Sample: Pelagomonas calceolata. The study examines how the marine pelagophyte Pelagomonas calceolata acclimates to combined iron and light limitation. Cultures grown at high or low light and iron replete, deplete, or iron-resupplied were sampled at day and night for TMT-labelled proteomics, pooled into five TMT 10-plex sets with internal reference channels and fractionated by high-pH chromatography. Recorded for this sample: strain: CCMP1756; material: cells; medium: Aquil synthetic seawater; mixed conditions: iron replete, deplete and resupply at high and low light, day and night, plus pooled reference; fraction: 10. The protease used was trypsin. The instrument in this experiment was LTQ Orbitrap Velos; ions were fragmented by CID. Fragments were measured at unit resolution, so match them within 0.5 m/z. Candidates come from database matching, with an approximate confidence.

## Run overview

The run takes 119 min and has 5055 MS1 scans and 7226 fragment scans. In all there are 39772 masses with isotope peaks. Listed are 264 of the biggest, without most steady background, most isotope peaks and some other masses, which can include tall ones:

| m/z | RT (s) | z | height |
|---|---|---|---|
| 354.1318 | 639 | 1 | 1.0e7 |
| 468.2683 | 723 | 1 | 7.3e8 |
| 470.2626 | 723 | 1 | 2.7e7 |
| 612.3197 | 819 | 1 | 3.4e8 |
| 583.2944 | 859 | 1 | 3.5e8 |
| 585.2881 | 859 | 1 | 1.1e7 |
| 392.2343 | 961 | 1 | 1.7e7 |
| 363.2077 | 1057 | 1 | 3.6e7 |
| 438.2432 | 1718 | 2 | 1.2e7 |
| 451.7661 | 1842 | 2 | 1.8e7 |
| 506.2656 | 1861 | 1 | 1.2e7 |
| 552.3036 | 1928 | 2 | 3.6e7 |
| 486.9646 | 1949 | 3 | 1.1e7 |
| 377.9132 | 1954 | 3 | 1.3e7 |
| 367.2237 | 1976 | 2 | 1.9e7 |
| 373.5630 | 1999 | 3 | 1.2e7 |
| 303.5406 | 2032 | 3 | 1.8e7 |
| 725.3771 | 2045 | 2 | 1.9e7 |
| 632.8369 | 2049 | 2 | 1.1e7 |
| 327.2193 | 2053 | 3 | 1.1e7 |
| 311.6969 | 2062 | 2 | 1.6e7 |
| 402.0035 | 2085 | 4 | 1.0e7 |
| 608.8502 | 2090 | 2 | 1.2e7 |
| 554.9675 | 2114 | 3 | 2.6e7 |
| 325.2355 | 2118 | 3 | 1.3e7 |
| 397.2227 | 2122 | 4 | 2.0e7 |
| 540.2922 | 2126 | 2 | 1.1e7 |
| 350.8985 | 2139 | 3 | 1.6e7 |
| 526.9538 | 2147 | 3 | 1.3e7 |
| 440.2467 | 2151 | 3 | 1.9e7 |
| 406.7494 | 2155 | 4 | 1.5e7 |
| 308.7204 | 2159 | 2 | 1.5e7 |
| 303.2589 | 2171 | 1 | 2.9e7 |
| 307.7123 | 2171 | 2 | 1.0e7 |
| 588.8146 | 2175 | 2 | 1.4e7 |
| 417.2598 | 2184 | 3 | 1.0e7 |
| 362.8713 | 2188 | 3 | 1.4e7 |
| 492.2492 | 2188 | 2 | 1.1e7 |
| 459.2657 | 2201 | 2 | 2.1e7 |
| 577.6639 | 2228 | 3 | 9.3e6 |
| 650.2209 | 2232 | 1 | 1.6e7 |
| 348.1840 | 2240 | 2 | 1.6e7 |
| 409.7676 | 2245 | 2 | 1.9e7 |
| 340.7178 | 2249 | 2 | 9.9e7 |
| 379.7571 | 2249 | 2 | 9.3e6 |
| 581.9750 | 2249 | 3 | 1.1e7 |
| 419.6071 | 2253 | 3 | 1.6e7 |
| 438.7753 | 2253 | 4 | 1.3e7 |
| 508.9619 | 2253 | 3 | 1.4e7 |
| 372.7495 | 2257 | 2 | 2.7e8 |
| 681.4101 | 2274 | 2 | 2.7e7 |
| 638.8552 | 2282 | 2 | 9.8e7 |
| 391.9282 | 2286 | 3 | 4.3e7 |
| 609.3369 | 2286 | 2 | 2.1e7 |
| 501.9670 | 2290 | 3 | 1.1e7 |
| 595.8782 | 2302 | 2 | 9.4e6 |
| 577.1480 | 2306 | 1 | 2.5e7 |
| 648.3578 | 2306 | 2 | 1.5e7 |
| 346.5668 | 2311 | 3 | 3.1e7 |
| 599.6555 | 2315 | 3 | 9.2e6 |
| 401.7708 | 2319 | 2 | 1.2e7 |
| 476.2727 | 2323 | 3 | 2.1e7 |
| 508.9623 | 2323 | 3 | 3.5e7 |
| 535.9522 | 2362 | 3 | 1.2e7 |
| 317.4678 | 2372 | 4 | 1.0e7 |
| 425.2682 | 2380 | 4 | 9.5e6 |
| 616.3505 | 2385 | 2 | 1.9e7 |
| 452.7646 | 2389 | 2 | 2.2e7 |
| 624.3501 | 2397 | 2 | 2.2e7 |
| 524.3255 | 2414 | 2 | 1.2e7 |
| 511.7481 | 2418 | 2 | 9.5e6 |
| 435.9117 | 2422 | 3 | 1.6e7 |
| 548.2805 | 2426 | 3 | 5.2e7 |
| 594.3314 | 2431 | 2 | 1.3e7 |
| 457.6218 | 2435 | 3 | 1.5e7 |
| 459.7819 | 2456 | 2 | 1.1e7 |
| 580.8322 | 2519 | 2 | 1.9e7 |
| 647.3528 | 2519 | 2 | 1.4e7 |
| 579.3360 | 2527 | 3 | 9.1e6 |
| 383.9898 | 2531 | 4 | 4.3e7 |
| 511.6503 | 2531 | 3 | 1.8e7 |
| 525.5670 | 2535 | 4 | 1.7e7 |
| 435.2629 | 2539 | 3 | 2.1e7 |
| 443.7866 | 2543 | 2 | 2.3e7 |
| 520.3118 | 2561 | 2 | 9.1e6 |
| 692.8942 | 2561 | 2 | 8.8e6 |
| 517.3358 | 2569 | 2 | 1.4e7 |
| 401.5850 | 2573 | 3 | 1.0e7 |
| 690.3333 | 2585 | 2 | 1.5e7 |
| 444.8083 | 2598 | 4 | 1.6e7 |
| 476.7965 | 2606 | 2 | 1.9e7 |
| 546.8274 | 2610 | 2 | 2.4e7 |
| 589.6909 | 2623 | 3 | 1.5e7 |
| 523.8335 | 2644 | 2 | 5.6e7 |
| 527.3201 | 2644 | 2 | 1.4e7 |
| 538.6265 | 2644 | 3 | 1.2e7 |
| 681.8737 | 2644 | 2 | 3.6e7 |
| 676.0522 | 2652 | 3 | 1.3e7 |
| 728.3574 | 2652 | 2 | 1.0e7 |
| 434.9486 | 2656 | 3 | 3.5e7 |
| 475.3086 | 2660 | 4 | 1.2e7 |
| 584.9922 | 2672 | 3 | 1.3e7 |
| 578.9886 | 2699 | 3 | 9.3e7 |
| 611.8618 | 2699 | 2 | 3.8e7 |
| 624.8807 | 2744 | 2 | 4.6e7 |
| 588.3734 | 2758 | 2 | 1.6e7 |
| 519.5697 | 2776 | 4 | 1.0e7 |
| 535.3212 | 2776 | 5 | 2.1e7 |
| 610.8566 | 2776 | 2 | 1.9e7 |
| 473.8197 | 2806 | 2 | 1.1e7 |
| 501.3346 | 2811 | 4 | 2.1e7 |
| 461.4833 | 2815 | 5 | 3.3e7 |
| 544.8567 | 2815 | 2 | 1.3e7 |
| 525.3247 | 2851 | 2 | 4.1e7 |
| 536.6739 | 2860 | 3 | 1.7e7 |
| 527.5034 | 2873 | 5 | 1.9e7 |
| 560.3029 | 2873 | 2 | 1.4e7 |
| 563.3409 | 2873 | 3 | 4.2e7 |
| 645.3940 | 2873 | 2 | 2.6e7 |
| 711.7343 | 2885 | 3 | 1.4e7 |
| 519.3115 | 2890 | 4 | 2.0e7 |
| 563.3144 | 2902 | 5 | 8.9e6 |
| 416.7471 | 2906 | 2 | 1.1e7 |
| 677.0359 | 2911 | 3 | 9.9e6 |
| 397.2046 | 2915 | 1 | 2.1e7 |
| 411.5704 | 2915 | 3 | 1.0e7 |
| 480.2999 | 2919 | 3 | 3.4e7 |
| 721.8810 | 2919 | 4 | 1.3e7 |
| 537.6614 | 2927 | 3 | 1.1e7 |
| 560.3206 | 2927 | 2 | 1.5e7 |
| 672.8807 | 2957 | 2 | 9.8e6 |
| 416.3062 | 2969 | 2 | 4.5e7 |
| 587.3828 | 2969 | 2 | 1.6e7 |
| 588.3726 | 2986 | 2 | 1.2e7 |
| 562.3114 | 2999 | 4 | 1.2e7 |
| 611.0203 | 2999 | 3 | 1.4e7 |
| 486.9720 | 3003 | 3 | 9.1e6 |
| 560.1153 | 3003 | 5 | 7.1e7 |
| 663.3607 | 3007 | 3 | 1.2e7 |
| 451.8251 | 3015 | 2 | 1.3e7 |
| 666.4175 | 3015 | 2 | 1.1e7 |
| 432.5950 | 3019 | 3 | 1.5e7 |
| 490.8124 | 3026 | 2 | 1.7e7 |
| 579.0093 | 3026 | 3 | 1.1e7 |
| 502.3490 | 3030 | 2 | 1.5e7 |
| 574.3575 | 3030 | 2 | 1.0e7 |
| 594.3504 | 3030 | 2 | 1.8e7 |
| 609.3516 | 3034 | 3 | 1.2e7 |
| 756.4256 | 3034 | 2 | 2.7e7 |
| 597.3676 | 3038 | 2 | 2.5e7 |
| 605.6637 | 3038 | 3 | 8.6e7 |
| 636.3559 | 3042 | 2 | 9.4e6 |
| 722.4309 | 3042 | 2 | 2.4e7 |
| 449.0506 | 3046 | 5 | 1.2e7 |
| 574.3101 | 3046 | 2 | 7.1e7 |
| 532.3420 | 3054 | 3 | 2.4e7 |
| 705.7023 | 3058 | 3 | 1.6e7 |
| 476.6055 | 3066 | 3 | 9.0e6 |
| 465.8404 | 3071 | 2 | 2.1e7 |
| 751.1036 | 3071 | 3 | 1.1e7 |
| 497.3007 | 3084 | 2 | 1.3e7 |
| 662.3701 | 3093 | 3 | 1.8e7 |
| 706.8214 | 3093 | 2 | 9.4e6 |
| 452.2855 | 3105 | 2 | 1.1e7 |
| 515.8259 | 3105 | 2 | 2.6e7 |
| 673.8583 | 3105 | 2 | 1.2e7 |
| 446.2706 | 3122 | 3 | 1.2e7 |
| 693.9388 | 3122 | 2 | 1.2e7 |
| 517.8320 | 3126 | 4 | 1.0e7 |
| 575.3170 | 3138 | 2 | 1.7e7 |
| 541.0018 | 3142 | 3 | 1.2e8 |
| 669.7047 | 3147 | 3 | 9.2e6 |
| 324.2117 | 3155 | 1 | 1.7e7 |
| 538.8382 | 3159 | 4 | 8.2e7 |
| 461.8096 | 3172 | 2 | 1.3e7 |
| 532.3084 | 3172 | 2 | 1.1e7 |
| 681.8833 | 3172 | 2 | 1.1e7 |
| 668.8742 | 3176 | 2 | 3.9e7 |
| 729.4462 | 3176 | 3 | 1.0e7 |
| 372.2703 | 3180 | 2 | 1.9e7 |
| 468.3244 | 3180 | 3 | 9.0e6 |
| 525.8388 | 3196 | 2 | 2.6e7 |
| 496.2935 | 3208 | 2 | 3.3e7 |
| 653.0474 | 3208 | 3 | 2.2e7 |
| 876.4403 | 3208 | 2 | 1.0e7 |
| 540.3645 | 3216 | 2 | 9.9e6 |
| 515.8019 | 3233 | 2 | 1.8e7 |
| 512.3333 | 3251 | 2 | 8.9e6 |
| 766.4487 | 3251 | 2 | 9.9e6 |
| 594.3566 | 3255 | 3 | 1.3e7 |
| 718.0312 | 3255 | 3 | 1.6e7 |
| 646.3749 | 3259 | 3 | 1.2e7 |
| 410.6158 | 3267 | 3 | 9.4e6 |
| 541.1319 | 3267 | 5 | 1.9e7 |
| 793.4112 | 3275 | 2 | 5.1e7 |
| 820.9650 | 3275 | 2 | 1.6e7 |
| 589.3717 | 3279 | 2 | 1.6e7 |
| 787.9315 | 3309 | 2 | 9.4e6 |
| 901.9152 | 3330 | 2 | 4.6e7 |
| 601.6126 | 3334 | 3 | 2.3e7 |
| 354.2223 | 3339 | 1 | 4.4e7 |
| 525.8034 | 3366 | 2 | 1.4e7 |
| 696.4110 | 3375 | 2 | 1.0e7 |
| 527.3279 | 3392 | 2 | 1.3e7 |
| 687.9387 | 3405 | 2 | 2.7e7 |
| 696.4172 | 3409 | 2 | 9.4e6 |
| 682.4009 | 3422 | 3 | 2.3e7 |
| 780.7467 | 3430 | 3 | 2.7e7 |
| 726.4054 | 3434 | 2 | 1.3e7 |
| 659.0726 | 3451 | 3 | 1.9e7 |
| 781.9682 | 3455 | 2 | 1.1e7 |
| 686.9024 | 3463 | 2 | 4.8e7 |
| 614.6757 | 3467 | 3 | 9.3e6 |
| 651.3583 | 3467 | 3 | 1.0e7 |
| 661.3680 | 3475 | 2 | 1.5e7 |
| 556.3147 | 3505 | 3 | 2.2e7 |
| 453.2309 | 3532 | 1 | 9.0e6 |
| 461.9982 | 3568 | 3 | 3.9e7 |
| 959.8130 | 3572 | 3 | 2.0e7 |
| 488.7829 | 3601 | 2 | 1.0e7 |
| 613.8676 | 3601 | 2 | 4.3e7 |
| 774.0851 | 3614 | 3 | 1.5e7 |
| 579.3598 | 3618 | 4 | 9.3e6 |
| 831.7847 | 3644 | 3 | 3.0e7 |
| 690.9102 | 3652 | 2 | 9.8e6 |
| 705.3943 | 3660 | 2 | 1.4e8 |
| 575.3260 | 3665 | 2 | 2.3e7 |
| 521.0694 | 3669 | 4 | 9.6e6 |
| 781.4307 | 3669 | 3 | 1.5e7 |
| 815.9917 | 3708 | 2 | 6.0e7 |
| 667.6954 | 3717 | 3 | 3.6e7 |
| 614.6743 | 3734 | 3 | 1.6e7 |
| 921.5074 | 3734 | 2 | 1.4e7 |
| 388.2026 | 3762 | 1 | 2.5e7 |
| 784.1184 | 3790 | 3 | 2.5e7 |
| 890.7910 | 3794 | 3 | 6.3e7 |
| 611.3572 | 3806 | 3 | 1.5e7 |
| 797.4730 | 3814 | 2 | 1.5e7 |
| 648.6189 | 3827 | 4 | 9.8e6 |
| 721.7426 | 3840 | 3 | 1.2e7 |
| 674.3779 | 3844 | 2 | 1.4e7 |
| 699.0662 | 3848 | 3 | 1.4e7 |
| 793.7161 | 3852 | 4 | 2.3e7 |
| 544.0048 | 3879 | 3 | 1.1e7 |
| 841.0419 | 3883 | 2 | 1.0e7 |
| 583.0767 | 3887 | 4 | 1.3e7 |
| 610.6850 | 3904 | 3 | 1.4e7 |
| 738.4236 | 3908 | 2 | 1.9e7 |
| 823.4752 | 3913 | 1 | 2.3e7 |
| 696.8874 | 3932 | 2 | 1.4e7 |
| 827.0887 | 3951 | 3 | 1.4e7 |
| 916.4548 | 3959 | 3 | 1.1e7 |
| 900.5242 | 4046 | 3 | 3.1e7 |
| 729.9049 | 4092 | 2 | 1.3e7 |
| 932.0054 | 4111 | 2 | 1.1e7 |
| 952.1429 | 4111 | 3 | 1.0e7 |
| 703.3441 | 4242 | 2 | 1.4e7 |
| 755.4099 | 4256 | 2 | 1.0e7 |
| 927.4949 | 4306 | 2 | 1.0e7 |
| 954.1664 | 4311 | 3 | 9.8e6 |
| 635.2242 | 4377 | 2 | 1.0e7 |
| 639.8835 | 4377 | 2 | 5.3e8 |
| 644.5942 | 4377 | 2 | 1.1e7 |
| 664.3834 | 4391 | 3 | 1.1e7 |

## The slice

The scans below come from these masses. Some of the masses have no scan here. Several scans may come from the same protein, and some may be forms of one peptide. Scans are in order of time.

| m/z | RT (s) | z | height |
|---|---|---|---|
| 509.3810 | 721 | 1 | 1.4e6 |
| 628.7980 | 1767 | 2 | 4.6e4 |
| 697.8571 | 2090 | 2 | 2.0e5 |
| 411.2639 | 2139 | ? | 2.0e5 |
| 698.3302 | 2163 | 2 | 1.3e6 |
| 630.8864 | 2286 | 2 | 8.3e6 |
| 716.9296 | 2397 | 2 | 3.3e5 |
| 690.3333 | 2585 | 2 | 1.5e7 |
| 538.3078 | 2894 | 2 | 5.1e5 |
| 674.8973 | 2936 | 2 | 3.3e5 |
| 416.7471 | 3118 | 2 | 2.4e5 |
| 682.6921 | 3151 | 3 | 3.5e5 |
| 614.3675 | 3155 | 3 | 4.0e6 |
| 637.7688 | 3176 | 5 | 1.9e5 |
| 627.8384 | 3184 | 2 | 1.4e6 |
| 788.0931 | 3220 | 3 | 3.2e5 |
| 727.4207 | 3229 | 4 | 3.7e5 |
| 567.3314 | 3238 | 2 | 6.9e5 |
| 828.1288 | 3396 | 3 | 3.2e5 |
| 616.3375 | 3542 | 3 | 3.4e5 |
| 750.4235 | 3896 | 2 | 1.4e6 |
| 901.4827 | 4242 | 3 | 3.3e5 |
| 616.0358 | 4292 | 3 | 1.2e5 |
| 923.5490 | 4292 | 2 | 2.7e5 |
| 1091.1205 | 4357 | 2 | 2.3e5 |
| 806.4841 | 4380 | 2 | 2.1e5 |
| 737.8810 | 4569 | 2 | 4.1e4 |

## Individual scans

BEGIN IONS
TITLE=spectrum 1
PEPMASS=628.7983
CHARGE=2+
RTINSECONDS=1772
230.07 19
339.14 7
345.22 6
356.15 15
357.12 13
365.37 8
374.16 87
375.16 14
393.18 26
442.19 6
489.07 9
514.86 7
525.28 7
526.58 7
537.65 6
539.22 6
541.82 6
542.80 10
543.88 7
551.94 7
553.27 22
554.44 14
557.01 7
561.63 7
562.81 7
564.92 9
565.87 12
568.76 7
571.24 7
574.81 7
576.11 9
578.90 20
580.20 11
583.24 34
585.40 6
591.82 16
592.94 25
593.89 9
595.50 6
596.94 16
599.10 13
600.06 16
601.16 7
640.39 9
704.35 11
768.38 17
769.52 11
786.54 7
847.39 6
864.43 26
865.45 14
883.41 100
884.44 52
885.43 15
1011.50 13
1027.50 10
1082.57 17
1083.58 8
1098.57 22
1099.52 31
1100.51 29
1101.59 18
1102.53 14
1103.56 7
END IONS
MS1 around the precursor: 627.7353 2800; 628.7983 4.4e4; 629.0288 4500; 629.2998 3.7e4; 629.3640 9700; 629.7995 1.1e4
Annotation:
ion	m/z
y3-H2O	356.15
a1	365.37
y3	374.16
y3 13C	375.16
b1	393.18
y4	489.07
a2	525.28
b2	553.27
b3	640.39
y6	704.35
b4	768.38
b4 13C	769.52
y7-NH3	847.39
y7	864.43
b5	883.41
b5 13C	884.44
b6	1011.50
b7	1082.57
b7 13C	1083.58
Suggested sequence: (+229.16)-YC(+57.02)SQDQAR (0.99)
Source protein: Uncharacterized protein (PECAL_2P10440, A0A8J2SJD9)

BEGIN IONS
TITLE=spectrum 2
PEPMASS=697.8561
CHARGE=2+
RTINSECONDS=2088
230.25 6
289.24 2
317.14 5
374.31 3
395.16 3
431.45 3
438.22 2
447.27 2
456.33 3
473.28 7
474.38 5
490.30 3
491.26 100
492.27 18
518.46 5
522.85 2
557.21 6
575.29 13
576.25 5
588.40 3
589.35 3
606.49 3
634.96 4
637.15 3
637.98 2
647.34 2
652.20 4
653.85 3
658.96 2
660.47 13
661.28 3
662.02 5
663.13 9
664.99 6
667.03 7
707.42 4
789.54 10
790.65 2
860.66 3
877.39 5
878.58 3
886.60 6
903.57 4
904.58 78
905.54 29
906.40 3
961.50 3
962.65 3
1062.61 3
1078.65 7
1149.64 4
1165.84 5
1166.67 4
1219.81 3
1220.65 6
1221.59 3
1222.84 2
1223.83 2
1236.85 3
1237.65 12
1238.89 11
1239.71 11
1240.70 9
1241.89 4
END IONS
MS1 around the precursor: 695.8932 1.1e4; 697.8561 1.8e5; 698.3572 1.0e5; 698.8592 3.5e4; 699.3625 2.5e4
Annotation:
ion	m/z
a1	289.24
b1	317.14
b2	374.31
b3	431.45
y5-H2O	473.28
a4	490.30
y5	491.26
y5 13C	492.27
b4	518.46
b5-H2O	557.21
b5	575.29
b5 13C	576.25
y6-H2O	588.40
y6-NH3	589.35
a6	660.47
y7	707.42
b7	789.54
b7 13C	790.65
y9	877.39
y9 13C	878.58
b8-H2O	886.60
b8	904.58
b8 13C	905.54
b9	961.50
b10	1062.61
y12	1078.65
b11	1149.64
b12	1220.65
b12 13C	1221.59
Suggested sequence: (+229.16)-SGGSGLTDGTSAR (0.99)
Source protein: Condensin complex subunit 2 (PCAL00307_LOCUS18889, A0A7S4EBU6)

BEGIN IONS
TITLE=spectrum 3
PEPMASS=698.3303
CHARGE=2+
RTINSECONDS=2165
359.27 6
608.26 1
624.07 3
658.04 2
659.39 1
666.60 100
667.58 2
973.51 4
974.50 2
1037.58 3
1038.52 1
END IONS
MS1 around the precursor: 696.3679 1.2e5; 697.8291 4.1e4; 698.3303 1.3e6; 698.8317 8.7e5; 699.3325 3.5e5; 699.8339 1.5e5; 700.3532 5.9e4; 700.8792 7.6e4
Annotation:
ion	m/z
y3	359.27
b3	608.26
y6	659.39
b7	1037.58
b7 13C	1038.52
Suggested sequence: (+229.16)-AC(+57.02)M(+15.99)ENADLAR (0.90)
Source protein: Large ribosomal subunit protein uL4 C-terminal domain-containing protein (PECAL_5P07930, A0A8J2SYK0)

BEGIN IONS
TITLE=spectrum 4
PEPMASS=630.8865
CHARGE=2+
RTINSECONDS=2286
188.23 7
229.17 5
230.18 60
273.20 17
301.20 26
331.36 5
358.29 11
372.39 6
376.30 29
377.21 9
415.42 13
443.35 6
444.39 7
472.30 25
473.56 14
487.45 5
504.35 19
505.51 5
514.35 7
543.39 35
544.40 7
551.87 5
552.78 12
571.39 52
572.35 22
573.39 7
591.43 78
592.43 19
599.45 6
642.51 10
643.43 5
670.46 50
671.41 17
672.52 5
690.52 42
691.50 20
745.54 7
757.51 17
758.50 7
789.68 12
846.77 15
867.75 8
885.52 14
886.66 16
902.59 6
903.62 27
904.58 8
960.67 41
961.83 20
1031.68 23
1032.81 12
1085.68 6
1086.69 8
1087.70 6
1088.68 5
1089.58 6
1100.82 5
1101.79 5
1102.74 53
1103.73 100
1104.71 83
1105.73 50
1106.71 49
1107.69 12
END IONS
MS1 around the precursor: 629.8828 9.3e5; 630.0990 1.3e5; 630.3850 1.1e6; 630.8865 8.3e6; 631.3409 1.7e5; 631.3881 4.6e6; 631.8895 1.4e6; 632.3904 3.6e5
Annotation:
ion	m/z
a1	273.20
b1	301.20
b2	358.29
y1	376.30
y1 13C	377.21
b3	415.42
a4	444.39
b4	472.30
y2-NH3	487.45
y2	504.35
y2 13C	505.51
b5	571.39
b5 13C	572.35
y3	591.43
y3 13C	592.43
b6	670.46
b6 13C	671.41
y4	690.52
y4 13C	691.50
b7	757.51
b7 13C	758.50
y5	789.68
b8	885.52
y7-NH3	886.66
y7	903.62
y7 13C	904.58
y8	960.67
y8 13C	961.83
Suggested sequence: (+229.16)-AGGGVVSQK(+229.16) (0.99)
Source protein: ABM domain-containing protein (PECAL_3P05680, A0A8J2SH09)

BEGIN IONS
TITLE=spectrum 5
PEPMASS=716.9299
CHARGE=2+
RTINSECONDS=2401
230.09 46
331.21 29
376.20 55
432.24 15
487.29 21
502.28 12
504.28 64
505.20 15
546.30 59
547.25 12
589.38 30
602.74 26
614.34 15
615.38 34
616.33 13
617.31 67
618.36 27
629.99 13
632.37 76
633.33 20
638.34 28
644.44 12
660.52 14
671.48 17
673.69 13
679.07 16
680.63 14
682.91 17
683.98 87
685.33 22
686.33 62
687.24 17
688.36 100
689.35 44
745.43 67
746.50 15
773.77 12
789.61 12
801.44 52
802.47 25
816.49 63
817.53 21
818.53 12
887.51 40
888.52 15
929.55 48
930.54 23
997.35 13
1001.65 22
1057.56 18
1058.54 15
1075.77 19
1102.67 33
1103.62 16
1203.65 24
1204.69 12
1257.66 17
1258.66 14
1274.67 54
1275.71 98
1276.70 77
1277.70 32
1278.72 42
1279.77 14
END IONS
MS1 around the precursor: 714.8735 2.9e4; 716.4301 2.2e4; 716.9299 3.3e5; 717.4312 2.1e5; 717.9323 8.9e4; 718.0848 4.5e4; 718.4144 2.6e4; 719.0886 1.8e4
Annotation:
ion	m/z
b1	331.21
y1	376.20
b2	432.24
y2-NH3	487.29
y2	504.28
y2 13C	505.20
b3	546.30
b3 13C	547.25
y3-H2O	614.34
y3-NH3	615.38
y3-NH3 13C	616.33
b4	617.31
b4 13C	618.36
y3	632.37
y3 13C	633.33
b5	688.36
b5 13C	689.35
y4	745.43
y4 13C	746.50
b6	801.44
b6 13C	802.47
y5	816.49
y5 13C	817.53
y6	887.51
y6 13C	888.52
b7	929.55
b7 13C	930.54
y7	1001.65
b8	1057.56
b8 13C	1058.54
y8	1102.67
y8 13C	1103.62
Suggested sequence: (+229.16)-TTNAALQQK(+229.16) (0.99)
Source protein: Uncharacterized protein (PECAL_6P11630, A0A8J2SSY2)

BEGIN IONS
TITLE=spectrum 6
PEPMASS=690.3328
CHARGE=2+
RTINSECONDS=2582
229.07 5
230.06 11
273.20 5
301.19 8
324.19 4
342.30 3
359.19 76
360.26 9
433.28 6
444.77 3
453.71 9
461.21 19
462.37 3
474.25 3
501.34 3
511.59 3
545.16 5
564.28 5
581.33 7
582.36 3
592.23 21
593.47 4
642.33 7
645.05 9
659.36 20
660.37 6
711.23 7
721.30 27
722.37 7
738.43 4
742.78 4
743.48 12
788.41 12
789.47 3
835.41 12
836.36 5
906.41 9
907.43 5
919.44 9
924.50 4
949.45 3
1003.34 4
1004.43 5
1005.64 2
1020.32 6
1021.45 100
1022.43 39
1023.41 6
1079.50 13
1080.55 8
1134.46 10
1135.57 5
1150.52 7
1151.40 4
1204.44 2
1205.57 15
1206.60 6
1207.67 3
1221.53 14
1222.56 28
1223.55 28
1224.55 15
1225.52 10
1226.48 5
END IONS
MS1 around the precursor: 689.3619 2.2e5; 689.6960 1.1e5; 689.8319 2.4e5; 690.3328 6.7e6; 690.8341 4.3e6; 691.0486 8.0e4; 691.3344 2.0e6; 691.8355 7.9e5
Against scan 3, this peptide measures about 15.99 Da lighter. Recurring here: scan 3's y3 and y6. Moved by the same mass: that scan's b3 to 592.23, b7 to 1021.45.
Annotation:
ion	m/z
y2-NH3	229.07
b1	301.19
y3-NH3	342.30
y3	359.19
y3 13C	360.26
a2	433.28
b2	461.21
b2 13C	462.37
y4	474.25
a3	564.28
b3	592.23
y6-NH3	642.33
y6	659.36
y6 13C	660.37
b4	721.30
b4 13C	722.37
y7	788.41
y7 13C	789.47
b5	835.41
b5 13C	836.36
b6	906.41
b6 13C	907.43
y8	919.44
b7-H2O	1003.34
b7-NH3	1004.43
b7	1021.45
b7 13C	1022.43
y9	1079.50
y9 13C	1080.55
b8	1134.46
b8 13C	1135.57
b9	1205.57
b9 13C	1206.60
Suggested sequence: (+229.16)-AC(+57.02)MENADLAR (0.99)
Source protein: Large ribosomal subunit protein uL4 C-terminal domain-containing protein (PECAL_5P07930, A0A8J2SYK0)

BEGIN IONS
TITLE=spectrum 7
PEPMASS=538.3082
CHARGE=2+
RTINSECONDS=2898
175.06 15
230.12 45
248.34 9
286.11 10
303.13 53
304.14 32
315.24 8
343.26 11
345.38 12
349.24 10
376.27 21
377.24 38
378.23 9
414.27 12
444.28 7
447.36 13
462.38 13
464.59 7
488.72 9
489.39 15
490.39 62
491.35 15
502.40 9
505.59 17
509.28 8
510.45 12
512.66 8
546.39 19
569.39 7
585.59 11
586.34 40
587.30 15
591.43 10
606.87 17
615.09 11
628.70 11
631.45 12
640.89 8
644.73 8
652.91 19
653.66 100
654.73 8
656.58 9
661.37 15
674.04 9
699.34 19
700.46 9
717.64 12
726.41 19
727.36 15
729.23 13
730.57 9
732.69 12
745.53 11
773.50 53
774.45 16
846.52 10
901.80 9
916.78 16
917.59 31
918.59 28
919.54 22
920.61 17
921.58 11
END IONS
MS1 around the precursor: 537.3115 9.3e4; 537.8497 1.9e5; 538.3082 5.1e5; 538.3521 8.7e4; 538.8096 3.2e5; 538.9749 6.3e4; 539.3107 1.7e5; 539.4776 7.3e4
Annotation:
ion	m/z
y1	175.06
y2-NH3	286.11
y2	303.13
a1	349.24
b1	377.24
b1 13C	378.23
a2	462.38
y4	489.39
b2	490.39
b2 13C	491.35
b3-H2O	569.39
y5	586.34
y6	699.34
y6 13C	700.46
b5	773.50
b5 13C	774.45
Suggested sequence: (+229.16)-FIPGEQR (0.98)
Source protein: Uncharacterized protein (PECAL_5P10810, A0A8J2SXE7)

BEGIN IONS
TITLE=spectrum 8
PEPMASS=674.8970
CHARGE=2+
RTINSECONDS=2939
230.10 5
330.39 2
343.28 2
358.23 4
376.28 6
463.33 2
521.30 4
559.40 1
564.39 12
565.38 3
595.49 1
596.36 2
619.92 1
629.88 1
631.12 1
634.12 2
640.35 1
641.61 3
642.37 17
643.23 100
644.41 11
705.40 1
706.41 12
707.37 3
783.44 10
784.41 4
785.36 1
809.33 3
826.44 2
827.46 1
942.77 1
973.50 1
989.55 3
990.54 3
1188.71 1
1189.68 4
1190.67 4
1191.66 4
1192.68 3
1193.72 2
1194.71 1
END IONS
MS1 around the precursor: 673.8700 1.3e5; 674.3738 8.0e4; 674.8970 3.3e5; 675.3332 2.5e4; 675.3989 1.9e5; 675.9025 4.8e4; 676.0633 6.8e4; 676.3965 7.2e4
Annotation:
ion	m/z
b1	343.28
y1-H2O	358.23
y1	376.28
y4	643.23
y4 13C	644.41
b4	706.41
b4 13C	707.37
b7	973.50
y7-NH3	989.55
Suggested sequence: (+229.16)-LM(+15.99)TDPGIK(+229.16) (0.40); else (+229.16)-IWDLESK(+229.16) (0.05); else another sequence or form (0.55)
Source protein: Sugar phosphate transporter domain-containing protein (PECAL_2P09210, A0A8J2SAQ8), if the peptide is right

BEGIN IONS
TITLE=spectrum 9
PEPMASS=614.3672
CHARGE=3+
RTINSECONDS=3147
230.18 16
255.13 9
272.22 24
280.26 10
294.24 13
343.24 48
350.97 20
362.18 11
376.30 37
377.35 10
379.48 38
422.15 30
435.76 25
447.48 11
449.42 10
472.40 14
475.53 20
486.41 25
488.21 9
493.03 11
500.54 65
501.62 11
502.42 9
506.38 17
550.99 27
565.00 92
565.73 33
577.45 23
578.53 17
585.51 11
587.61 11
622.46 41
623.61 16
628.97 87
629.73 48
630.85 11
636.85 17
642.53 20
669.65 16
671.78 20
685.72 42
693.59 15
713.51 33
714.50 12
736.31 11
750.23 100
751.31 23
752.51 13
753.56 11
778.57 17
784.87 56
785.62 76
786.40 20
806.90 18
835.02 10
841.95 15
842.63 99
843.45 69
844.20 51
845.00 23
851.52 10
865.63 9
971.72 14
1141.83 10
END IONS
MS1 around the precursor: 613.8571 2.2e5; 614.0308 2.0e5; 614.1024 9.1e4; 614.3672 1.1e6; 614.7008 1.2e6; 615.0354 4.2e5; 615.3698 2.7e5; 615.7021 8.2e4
Annotation:
ion	m/z
y2-NH3	255.13
y2	272.22
b1 2+	294.24
y3	343.24
b2 2+	350.97
b3 2+	379.48
y8 2+	422.15
y4	472.40
y9 2+	486.41
b5 2+	500.54
b6 2+	565.00
y5	585.51
b1	587.61
b8 2+	628.97
y6	642.53
b9 2+	685.72
y7	713.51
y7 13C	714.50
b10 2+	750.23
b11 2+	785.62
y8	842.63
y8 13C	843.45
y9 or a5	971.72
y11	1141.83
Suggested sequence: (+229.16)-K(+229.16)LGLEEAGIEAPR (0.99)
Source protein: Dihydrolipoyl dehydrogenase (PCAL00307_LOCUS6399, A0A7S4E5Q0)

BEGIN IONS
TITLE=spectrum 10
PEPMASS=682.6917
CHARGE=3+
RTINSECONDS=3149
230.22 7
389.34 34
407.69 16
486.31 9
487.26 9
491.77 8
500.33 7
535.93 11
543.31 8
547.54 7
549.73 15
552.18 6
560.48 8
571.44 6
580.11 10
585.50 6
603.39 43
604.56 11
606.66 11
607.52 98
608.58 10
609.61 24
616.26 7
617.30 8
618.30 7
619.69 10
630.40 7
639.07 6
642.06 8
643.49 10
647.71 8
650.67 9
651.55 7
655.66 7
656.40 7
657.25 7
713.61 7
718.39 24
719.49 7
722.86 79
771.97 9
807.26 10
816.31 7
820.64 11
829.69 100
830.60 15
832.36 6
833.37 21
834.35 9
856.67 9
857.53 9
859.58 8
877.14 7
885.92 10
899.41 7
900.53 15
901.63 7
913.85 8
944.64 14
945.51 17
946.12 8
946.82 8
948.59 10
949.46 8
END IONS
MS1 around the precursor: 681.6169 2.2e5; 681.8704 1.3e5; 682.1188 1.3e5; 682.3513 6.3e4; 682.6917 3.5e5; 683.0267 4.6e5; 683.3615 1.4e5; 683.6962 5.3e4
Annotation:
ion	m/z
y3	389.34
y4-H2O	486.31
b7 2+	500.33
b3	543.31
b8 2+	549.73
y5	603.39
y5 13C	604.56
b9 2+	607.52
y6	718.39
y6 13C	719.49
b11 2+	722.86
b12 2+	771.97
b13-H2O 2+	820.64
b13 2+	829.69
y7	833.37
y7 13C	834.35
y15 2+	859.58
b14 2+	885.92
y8	948.59
Suggested sequence: (+229.16)-VTLRDNAVDDDVDLTR (0.99)
Source protein: AAA+ ATPase domain-containing protein (PECAL_3P23200, A0A8J2SI41)

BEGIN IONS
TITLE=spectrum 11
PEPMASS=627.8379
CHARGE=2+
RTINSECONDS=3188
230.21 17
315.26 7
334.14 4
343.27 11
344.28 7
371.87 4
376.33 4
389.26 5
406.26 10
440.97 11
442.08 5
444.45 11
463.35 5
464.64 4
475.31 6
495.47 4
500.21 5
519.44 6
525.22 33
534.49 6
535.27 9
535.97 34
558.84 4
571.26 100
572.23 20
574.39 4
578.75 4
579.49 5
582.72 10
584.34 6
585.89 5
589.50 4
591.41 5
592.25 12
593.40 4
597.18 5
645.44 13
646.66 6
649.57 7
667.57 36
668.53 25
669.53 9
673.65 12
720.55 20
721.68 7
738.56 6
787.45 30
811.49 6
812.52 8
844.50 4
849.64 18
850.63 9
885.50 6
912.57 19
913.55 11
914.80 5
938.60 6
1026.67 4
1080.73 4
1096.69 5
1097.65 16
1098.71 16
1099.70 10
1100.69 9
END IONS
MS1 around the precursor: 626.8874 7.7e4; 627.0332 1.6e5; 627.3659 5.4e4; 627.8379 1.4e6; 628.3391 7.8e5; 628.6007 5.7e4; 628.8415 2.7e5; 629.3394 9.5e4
Annotation:
ion	m/z
a1	315.26
b1	343.27
y3-NH3	389.26
y3	406.26
b2	444.45
y4	535.27
a3	579.49
b3-H2O	589.50
b4	720.55
b4 13C	721.68
y6	811.49
b5	849.64
b5 13C	850.63
y7	912.57
y7 13C	913.55
b7	1080.73
Suggested sequence: (+229.16)-LTYIEC(+57.02)AR (0.90)
Source protein: ADP,ATP carrier protein (PCAL00307_LOCUS19120, A0A7S4A4T1)

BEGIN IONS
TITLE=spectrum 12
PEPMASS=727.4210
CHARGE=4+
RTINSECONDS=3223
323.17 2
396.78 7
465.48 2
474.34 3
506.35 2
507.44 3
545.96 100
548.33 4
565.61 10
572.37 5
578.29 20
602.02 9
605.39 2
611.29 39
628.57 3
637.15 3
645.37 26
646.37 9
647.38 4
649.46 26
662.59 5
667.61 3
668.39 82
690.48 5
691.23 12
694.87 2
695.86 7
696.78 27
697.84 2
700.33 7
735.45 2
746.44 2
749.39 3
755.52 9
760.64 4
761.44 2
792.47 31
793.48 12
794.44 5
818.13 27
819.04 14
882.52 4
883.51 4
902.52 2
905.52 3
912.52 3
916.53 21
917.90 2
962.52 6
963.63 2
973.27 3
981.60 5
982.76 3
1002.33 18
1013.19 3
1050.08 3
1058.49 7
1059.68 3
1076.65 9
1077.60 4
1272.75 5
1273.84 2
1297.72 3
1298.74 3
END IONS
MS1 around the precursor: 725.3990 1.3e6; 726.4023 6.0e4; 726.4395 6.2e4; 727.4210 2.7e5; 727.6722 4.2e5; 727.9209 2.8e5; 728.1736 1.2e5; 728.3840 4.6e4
Annotation:
ion	m/z
b9 3+	545.96
y4	548.33
b4 2+	565.61
b10 3+	578.29
b11 3+	611.29
y11 2+	637.15
y5	645.37
y5 13C	646.37
b12 3+	649.46
b13 3+	668.39
b3-NH3 or y18 3+	755.52
y6	792.47
y6 13C	793.48
b9 2+	818.13
y7	905.52
b11 2+	916.53
y8	962.52
y8 13C	963.63
b12 2+	973.27
y9	1076.65
y9 13C	1077.60
y11	1272.75
y11 13C	1273.84
Suggested sequence: (+229.16)-K(+229.16)GQK(+229.16)PPPVDPVNGIFPNC(+57.02)VR (0.99)
Source protein: ABC transporter domain-containing protein (PECAL_6P13960, A0A8J2X444)

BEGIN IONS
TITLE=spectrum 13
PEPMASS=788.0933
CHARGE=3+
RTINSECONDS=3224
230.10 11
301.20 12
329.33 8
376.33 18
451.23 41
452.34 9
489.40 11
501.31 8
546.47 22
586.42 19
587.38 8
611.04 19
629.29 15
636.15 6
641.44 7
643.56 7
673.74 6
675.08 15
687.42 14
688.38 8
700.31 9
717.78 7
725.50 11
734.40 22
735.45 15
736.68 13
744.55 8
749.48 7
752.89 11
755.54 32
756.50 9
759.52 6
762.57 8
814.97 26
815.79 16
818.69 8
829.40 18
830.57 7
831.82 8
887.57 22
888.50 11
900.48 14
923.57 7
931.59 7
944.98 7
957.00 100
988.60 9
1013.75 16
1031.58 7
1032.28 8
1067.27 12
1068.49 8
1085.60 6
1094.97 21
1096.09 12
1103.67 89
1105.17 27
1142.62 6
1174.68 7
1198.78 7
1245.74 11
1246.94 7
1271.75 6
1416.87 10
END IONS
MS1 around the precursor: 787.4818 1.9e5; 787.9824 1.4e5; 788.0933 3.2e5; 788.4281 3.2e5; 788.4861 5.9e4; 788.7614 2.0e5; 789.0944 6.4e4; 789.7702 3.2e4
Annotation:
ion	m/z
b1	301.20
y3	451.23
y3 13C	452.34
b3	501.31
y7 2+	546.47
y8 2+	611.04
b4	629.29
b5	700.31
y6	734.40
b11 2+	814.97
b6	829.40
b6 13C	830.57
y12 2+	831.82
b7	900.48
y14 2+	931.59
b14 2+	957.00
y16 2+	1031.58
b16-H2O 2+	1085.60
b16 2+	1094.97
b9	1142.62
b10	1271.75
Suggested sequence: (+229.16)-AAEQAEALEEK(+229.16)PADIYR (0.99)
Source protein: Uncharacterized protein (PECAL_3P19610, A0A8J2SSI6)

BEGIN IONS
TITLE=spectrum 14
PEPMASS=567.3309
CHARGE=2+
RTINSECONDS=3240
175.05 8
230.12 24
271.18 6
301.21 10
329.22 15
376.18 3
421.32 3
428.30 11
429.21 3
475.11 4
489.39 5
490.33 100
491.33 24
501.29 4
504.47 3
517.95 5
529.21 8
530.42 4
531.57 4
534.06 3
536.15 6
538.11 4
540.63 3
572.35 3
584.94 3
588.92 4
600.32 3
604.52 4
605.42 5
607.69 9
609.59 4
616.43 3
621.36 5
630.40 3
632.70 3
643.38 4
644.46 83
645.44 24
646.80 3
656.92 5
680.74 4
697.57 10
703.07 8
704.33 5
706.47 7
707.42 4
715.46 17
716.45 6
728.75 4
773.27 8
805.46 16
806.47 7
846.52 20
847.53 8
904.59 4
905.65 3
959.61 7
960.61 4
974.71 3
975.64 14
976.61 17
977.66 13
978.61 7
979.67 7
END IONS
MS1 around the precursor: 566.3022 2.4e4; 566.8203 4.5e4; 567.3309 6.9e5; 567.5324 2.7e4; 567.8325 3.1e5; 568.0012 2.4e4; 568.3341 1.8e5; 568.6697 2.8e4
Annotation:
ion	m/z
y1	175.05
y2-NH3	271.18
a1	301.21
b1	329.22
b2	428.30
b2 13C	429.21
y4	490.33
y4 13C	491.33
b3	529.21
y5	605.42
a4	616.43
b4	644.46
b4 13C	645.44
b5-H2O	697.57
y6	706.47
y6 13C	707.42
b5	715.46
b5 13C	716.45
y7	805.46
y7 13C	806.47
b6	846.52
b6 13C	847.53
b7	959.61
b7 13C	960.61
Suggested sequence: (+229.16)-VVTDAMLR (0.99)
Source protein: Malic enzyme (PECAL_2P04230, A0A8J2WU77)

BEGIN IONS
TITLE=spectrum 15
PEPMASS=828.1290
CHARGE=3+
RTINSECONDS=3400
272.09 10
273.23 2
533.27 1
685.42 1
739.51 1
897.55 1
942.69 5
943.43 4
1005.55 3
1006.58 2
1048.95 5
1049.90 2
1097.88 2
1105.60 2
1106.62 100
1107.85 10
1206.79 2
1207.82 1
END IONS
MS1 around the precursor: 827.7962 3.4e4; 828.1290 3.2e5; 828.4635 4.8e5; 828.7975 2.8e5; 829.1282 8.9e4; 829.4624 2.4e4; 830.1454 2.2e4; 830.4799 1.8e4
Annotation:
ion	m/z
y2	272.09
b3	533.27
b14 2+	942.69
b8	1005.55
b8 13C	1006.58
b16 2+	1048.95
Suggested sequence: (+229.16)-TAMAQGSEPLVLVK(+229.16)PDDPR (0.90)
Source protein: Uncharacterized protein (PECAL_4P07840, A0A8J2SS43)

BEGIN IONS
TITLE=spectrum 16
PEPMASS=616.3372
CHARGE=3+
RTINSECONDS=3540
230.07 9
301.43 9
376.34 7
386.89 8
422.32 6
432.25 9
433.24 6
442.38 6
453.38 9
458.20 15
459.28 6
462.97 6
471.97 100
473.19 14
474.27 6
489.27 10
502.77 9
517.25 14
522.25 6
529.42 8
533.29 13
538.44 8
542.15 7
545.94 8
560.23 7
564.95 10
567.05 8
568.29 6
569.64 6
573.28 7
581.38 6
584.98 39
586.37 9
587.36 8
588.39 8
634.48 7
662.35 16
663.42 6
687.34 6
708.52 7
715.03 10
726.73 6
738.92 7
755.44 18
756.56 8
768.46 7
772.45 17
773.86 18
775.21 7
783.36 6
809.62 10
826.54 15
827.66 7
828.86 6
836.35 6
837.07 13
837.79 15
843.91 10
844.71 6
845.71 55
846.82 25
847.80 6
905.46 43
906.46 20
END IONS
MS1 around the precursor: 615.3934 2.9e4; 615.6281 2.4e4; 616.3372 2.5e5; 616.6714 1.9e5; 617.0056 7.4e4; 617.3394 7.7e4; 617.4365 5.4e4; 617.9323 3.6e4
Annotation:
ion	m/z
y7 2+	386.89
y8 2+	422.32
b2	432.25
y9 2+	471.97
y4	489.27
b7 2+	502.77
b3	533.29
b8 2+	538.44
b9 2+	567.05
b4	662.35
b4 13C	663.42
y13 2+	708.52
y7-NH3	755.44
y7-NH3 13C	756.56
y7	772.45
y14 2+	773.86
b14 2+	837.07
b6	905.46
b6 13C	906.46
Suggested sequence: (+229.16)-AMTEQDVAGLLASRR (0.99)
Source protein: Uncharacterized protein (PECAL_1P21810, A0A8J2SDT0)

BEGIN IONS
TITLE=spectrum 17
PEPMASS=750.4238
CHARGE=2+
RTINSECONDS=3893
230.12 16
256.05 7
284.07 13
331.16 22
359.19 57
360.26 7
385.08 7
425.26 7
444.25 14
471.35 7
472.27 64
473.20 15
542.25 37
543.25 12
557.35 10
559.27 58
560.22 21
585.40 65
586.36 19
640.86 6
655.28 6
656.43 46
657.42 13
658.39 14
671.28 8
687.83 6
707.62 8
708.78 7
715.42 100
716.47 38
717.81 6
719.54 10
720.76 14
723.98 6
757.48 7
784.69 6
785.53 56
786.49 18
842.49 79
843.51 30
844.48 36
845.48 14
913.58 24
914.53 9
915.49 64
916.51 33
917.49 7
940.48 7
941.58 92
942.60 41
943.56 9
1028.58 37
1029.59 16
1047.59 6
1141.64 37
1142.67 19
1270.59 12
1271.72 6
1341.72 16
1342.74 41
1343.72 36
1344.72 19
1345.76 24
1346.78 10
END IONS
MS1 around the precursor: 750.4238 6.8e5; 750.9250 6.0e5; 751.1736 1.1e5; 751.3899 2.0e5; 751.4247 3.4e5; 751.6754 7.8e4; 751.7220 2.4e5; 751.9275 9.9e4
Annotation:
ion	m/z
a1	331.16
b1	359.19
b1 13C	360.26
a2 or y3-H2O	444.25
b2	472.27
b2 13C	473.20
y4-NH3	542.25
y4-NH3 13C	543.25
a3	557.35
y4	559.27
y4 13C	560.22
b3	585.40
b3 13C	586.36
b4	656.43
b4 13C	657.42
y5	658.39
y6	715.42
y6 13C	716.47
a5	757.48
b5	785.53
b5 13C	786.49
b6	842.49
b6 13C	843.51
y7	844.48
y7 13C	845.48
a7	913.58
y8	915.49
y8 13C	916.51
b7	941.58
b7 13C	942.60
y9	1028.58
y9 13C	1029.59
y10	1141.64
y10 13C	1142.67
Suggested sequence: (+229.16)-ELLAEGVPWTR (0.99)
Source protein: Myosin motor domain-containing protein (PECAL_4P17010, A0A8J2WZ95)

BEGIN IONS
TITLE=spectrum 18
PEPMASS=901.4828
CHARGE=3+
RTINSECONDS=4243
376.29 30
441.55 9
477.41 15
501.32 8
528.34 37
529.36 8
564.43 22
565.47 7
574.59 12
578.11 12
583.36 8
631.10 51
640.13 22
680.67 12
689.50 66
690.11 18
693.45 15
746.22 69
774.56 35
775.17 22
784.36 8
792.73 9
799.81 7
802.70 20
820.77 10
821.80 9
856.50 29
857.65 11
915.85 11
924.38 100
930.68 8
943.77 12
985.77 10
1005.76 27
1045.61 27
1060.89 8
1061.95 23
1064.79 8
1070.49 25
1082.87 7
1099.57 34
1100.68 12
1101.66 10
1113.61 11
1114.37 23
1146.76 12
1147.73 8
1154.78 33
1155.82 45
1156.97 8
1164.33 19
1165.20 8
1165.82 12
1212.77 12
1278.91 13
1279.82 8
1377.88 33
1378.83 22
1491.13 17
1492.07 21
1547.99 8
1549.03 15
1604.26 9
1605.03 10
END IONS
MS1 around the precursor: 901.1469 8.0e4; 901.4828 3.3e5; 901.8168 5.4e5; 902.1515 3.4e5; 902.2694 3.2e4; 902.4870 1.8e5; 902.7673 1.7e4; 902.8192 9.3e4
Annotation:
ion	m/z
y1	376.29
y2	477.41
y3	564.43
y3 13C	565.47
b10 2+	583.36
b11-H2O 2+	631.10
b11 2+	640.13
b12 2+	689.50
y4	693.45
b13 2+	746.22
b14 2+	802.70
y5	856.50
y5 13C	857.65
b16 2+	924.38
b17 2+	1005.76
y7	1099.57
y7 13C	1100.68
b19 2+	1113.61
b20 2+	1164.33
y8	1212.77
b12	1377.88
b12 13C	1378.83
Suggested sequence: (+229.16)-FGDTAANTGTLVILNEYESTK(+229.16) (0.99)
Source protein: ADP,ATP carrier protein (PCAL00307_LOCUS19120, A0A7S4A4T1)

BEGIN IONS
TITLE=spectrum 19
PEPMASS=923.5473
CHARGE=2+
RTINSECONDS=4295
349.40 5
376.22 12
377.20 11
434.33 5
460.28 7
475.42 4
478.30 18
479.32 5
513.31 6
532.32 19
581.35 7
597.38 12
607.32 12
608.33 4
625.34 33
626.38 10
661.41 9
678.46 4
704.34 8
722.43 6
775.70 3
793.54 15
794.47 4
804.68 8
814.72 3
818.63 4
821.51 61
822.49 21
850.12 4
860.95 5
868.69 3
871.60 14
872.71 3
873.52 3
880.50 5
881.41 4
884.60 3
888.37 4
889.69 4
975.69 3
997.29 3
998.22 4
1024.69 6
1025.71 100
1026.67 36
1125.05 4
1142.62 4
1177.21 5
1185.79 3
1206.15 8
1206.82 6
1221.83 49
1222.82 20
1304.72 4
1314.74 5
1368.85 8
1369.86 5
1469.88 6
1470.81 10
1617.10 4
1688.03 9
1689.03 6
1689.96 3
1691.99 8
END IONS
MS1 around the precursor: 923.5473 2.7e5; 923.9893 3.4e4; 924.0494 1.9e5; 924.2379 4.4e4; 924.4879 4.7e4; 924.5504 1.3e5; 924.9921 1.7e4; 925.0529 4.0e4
Annotation:
ion	m/z
a1	349.40
y1	376.22
b1	377.20
b2-H2O	460.28
y2	475.42
b2	478.30
b2 13C	479.32
y8 2+	513.31
y3	532.32
a3	597.38
b3-H2O	607.32
b3	625.34
b3 13C	626.38
y4	661.41
b4-H2O	704.34
b4	722.43
a5	793.54
b5	821.51
b5 13C	822.49
y6	871.60
y6 13C	872.71
b7	975.69
y8	1025.71
y8 13C	1026.67
b9	1185.79
y10	1221.83
y10 13C	1222.82
b10	1314.74
y11	1368.85
y11 13C	1369.86
y12	1469.88
b12	1470.81
Suggested sequence: (+229.16)-FTFPVPGPLEGVK(+229.16) (0.99)
Source protein: ABC transporter domain-containing protein (PECAL_6P13960, A0A8J2X444)

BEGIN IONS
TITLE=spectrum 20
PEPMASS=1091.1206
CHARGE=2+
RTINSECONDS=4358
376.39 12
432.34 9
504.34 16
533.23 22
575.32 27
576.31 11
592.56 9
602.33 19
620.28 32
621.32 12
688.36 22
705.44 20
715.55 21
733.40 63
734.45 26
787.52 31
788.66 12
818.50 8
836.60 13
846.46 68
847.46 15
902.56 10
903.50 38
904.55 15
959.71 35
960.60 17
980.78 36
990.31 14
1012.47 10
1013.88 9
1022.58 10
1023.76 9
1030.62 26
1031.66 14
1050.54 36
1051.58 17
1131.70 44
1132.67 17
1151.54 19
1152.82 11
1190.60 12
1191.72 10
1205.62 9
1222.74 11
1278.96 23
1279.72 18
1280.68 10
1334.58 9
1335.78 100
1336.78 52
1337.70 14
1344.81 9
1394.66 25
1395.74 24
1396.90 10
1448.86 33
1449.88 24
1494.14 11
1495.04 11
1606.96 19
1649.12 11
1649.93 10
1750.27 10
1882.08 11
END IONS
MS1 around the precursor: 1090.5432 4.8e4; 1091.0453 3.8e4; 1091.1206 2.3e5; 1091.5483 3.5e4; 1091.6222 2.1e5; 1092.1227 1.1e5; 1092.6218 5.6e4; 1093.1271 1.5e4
Annotation:
ion	m/z
y1	376.39
b2	432.34
y2	504.34
b3	533.23
y3	575.32
y3 13C	576.31
b4-H2O	602.33
b4	620.28
b4 13C	621.32
y4	688.36
a5	705.44
b5	733.40
b5 13C	734.45
y5	787.52
y5 13C	788.66
a6	818.50
b6	846.46
b6 13C	847.46
y6	902.56
b7	903.50
b7 13C	904.55
y7	959.71
y7 13C	960.60
a8	1022.58
y8	1030.62
y8 13C	1031.66
b8	1050.54
b8 13C	1051.58
y9	1131.70
y9 13C	1132.67
b9	1151.54
b10	1222.74
b11	1279.72
b11 13C	1280.68
y11	1335.78
y11 13C	1336.78
b12	1394.66
b12 13C	1395.74
y12	1448.86
y12 13C	1449.88
b14	1606.96
Suggested sequence: (+229.16)-AMTSLIGFTAGDVLAQK(+229.16) (0.99)
Source protein: Uncharacterized protein (PECAL_5P10810, A0A8J2SXE7)

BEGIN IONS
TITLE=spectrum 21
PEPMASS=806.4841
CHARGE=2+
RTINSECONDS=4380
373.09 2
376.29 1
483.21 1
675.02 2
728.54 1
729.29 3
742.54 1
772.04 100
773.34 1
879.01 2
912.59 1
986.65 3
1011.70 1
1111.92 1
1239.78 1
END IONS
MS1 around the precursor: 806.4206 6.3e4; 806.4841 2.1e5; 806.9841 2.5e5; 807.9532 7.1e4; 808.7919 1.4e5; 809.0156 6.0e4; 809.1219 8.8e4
Annotation:
ion	m/z
b6	742.54
b8	912.59
b9	1011.70
b11	1239.78
Suggested sequence: (+229.16)-SALGALAVVLDTPR (0.90)
Source protein: Uncharacterized protein (PECAL_3P25930, A0A8J2ST33)

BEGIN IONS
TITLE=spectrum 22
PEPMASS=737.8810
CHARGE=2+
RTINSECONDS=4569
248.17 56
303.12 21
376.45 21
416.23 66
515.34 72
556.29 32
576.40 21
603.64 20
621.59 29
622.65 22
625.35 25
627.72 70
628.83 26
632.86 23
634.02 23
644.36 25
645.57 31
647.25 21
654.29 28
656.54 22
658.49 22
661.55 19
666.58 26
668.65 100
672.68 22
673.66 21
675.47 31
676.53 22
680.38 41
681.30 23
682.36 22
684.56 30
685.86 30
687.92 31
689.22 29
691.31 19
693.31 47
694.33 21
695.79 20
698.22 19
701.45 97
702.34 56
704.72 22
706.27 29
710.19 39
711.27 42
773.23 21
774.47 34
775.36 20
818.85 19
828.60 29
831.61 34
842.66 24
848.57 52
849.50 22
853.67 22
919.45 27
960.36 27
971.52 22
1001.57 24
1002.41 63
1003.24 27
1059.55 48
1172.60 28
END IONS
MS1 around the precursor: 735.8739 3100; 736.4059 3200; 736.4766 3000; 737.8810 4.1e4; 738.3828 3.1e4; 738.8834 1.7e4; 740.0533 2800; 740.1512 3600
Annotation:
ion	m/z
y2	303.12
y3	416.23
y4	515.34
b5	556.29
y5	644.36
y6	701.45
y6 13C	702.34
b7	774.47
b7 13C	775.36
b8	831.61
y7	848.57
y7 13C	849.50
y8	919.45
b9	960.36
b10	1059.55
b11	1172.60
Suggested sequence: (+42.01)-AALEEAFGEVIQR (0.99)
Source protein: Serine/threonine-protein phosphatase 2A activator (PECAL_3P22180, A0A8J2WZE3)

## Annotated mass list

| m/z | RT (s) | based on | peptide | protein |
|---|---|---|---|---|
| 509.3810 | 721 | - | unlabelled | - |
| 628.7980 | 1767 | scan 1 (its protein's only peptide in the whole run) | (+229.16)-YC(+57.02)SQDQAR | Uncharacterized protein (A0A8J2SJD9) (rests on one peptide) |
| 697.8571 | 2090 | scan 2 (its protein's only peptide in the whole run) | (+229.16)-SGGSGLTDGTSAR | Condensin complex subunit 2 (A0A7S4EBU6) (rests on one peptide) |
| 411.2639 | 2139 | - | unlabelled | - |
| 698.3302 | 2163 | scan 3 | (+229.16)-AC(+57.02)M(+15.99)ENADLAR | Large ribosomal subunit protein uL4 C-terminal domain-containing protein (A0A8J2SYK0) |
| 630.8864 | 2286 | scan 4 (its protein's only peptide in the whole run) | (+229.16)-AGGGVVSQK(+229.16) | ABM domain-containing protein (A0A8J2SH09) (rests on one peptide) |
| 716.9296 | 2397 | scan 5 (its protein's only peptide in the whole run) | (+229.16)-TTNAALQQK(+229.16) | Uncharacterized protein (A0A8J2SSY2) (rests on one peptide) |
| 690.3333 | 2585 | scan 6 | (+229.16)-AC(+57.02)MENADLAR | Large ribosomal subunit protein uL4 C-terminal domain-containing protein (A0A8J2SYK0) |
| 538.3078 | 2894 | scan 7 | (+229.16)-FIPGEQR | Uncharacterized protein (A0A8J2SXE7) |
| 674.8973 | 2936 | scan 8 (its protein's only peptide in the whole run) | (+229.16)-LM(+15.99)TDPGIK(+229.16) (only a guess) | Sugar phosphate transporter domain-containing protein (A0A8J2SAQ8), if the peptide is right (rests on one peptide) |
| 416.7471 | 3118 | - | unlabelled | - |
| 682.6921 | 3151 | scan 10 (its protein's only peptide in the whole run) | (+229.16)-VTLRDNAVDDDVDLTR | AAA+ ATPase domain-containing protein (A0A8J2SI41) (rests on one peptide) |
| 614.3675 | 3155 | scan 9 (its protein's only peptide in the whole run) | (+229.16)-K(+229.16)LGLEEAGIEAPR | Dihydrolipoyl dehydrogenase (A0A7S4E5Q0) (rests on one peptide) |
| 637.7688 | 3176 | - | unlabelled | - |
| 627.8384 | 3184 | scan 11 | (+229.16)-LTYIEC(+57.02)AR | ADP,ATP carrier protein (A0A7S4A4T1) |
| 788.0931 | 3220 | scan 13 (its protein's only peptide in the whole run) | (+229.16)-AAEQAEALEEK(+229.16)PADIYR | Uncharacterized protein (A0A8J2SSI6) (rests on one peptide) |
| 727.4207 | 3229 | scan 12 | (+229.16)-K(+229.16)GQK(+229.16)PPPVDPVNGIFPNC(+57.02)VR | ABC transporter domain-containing protein (A0A8J2X444) |
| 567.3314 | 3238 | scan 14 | (+229.16)-VVTDAMLR | Malic enzyme (A0A8J2WU77) |
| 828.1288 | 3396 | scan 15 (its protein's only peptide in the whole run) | (+229.16)-TAMAQGSEPLVLVK(+229.16)PDDPR | Uncharacterized protein (A0A8J2SS43) (rests on one peptide) |
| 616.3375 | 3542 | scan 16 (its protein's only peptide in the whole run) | (+229.16)-AMTEQDVAGLLASRR | Uncharacterized protein (A0A8J2SDT0) (rests on one peptide) |
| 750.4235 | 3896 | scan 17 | (+229.16)-ELLAEGVPWTR | Myosin motor domain-containing protein (A0A8J2WZ95) |
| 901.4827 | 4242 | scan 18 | (+229.16)-FGDTAANTGTLVILNEYESTK(+229.16) | ADP,ATP carrier protein (A0A7S4A4T1) |
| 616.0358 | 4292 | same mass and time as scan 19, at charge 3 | (+229.16)-FTFPVPGPLEGVK(+229.16) | ABC transporter domain-containing protein (A0A8J2X444) |
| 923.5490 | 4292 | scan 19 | (+229.16)-FTFPVPGPLEGVK(+229.16) | ABC transporter domain-containing protein (A0A8J2X444) |
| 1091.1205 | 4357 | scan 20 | (+229.16)-AMTSLIGFTAGDVLAQK(+229.16) | Uncharacterized protein (A0A8J2SXE7) |
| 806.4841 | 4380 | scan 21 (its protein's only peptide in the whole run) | (+229.16)-SALGALAVVLDTPR | Uncharacterized protein (A0A8J2ST33) (rests on one peptide) |
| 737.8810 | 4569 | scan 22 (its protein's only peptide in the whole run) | (+42.01)-AALEEAFGEVIQR | Serine/threonine-protein phosphatase 2A activator (A0A8J2WZE3) (rests on one peptide) |

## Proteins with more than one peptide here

- Scans 7 and 20: 2 peptides of Uncharacterized protein (PECAL_5P10810, A0A8J2SXE7). These scans cover residues 21-37 and 147-153 of its 185 residues.
- Scans 11 and 18: 2 peptides of ADP,ATP carrier protein (PCAL00307_LOCUS19120, A0A7S4A4T1). These scans cover residues 114-134 and 270-277 of its 322 residues.
- Scans 12 and 19: 2 peptides of ABC transporter domain-containing protein (PECAL_6P13960, A0A8J2X444). These scans cover residues 339-351 and 527-546 of its 840 residues.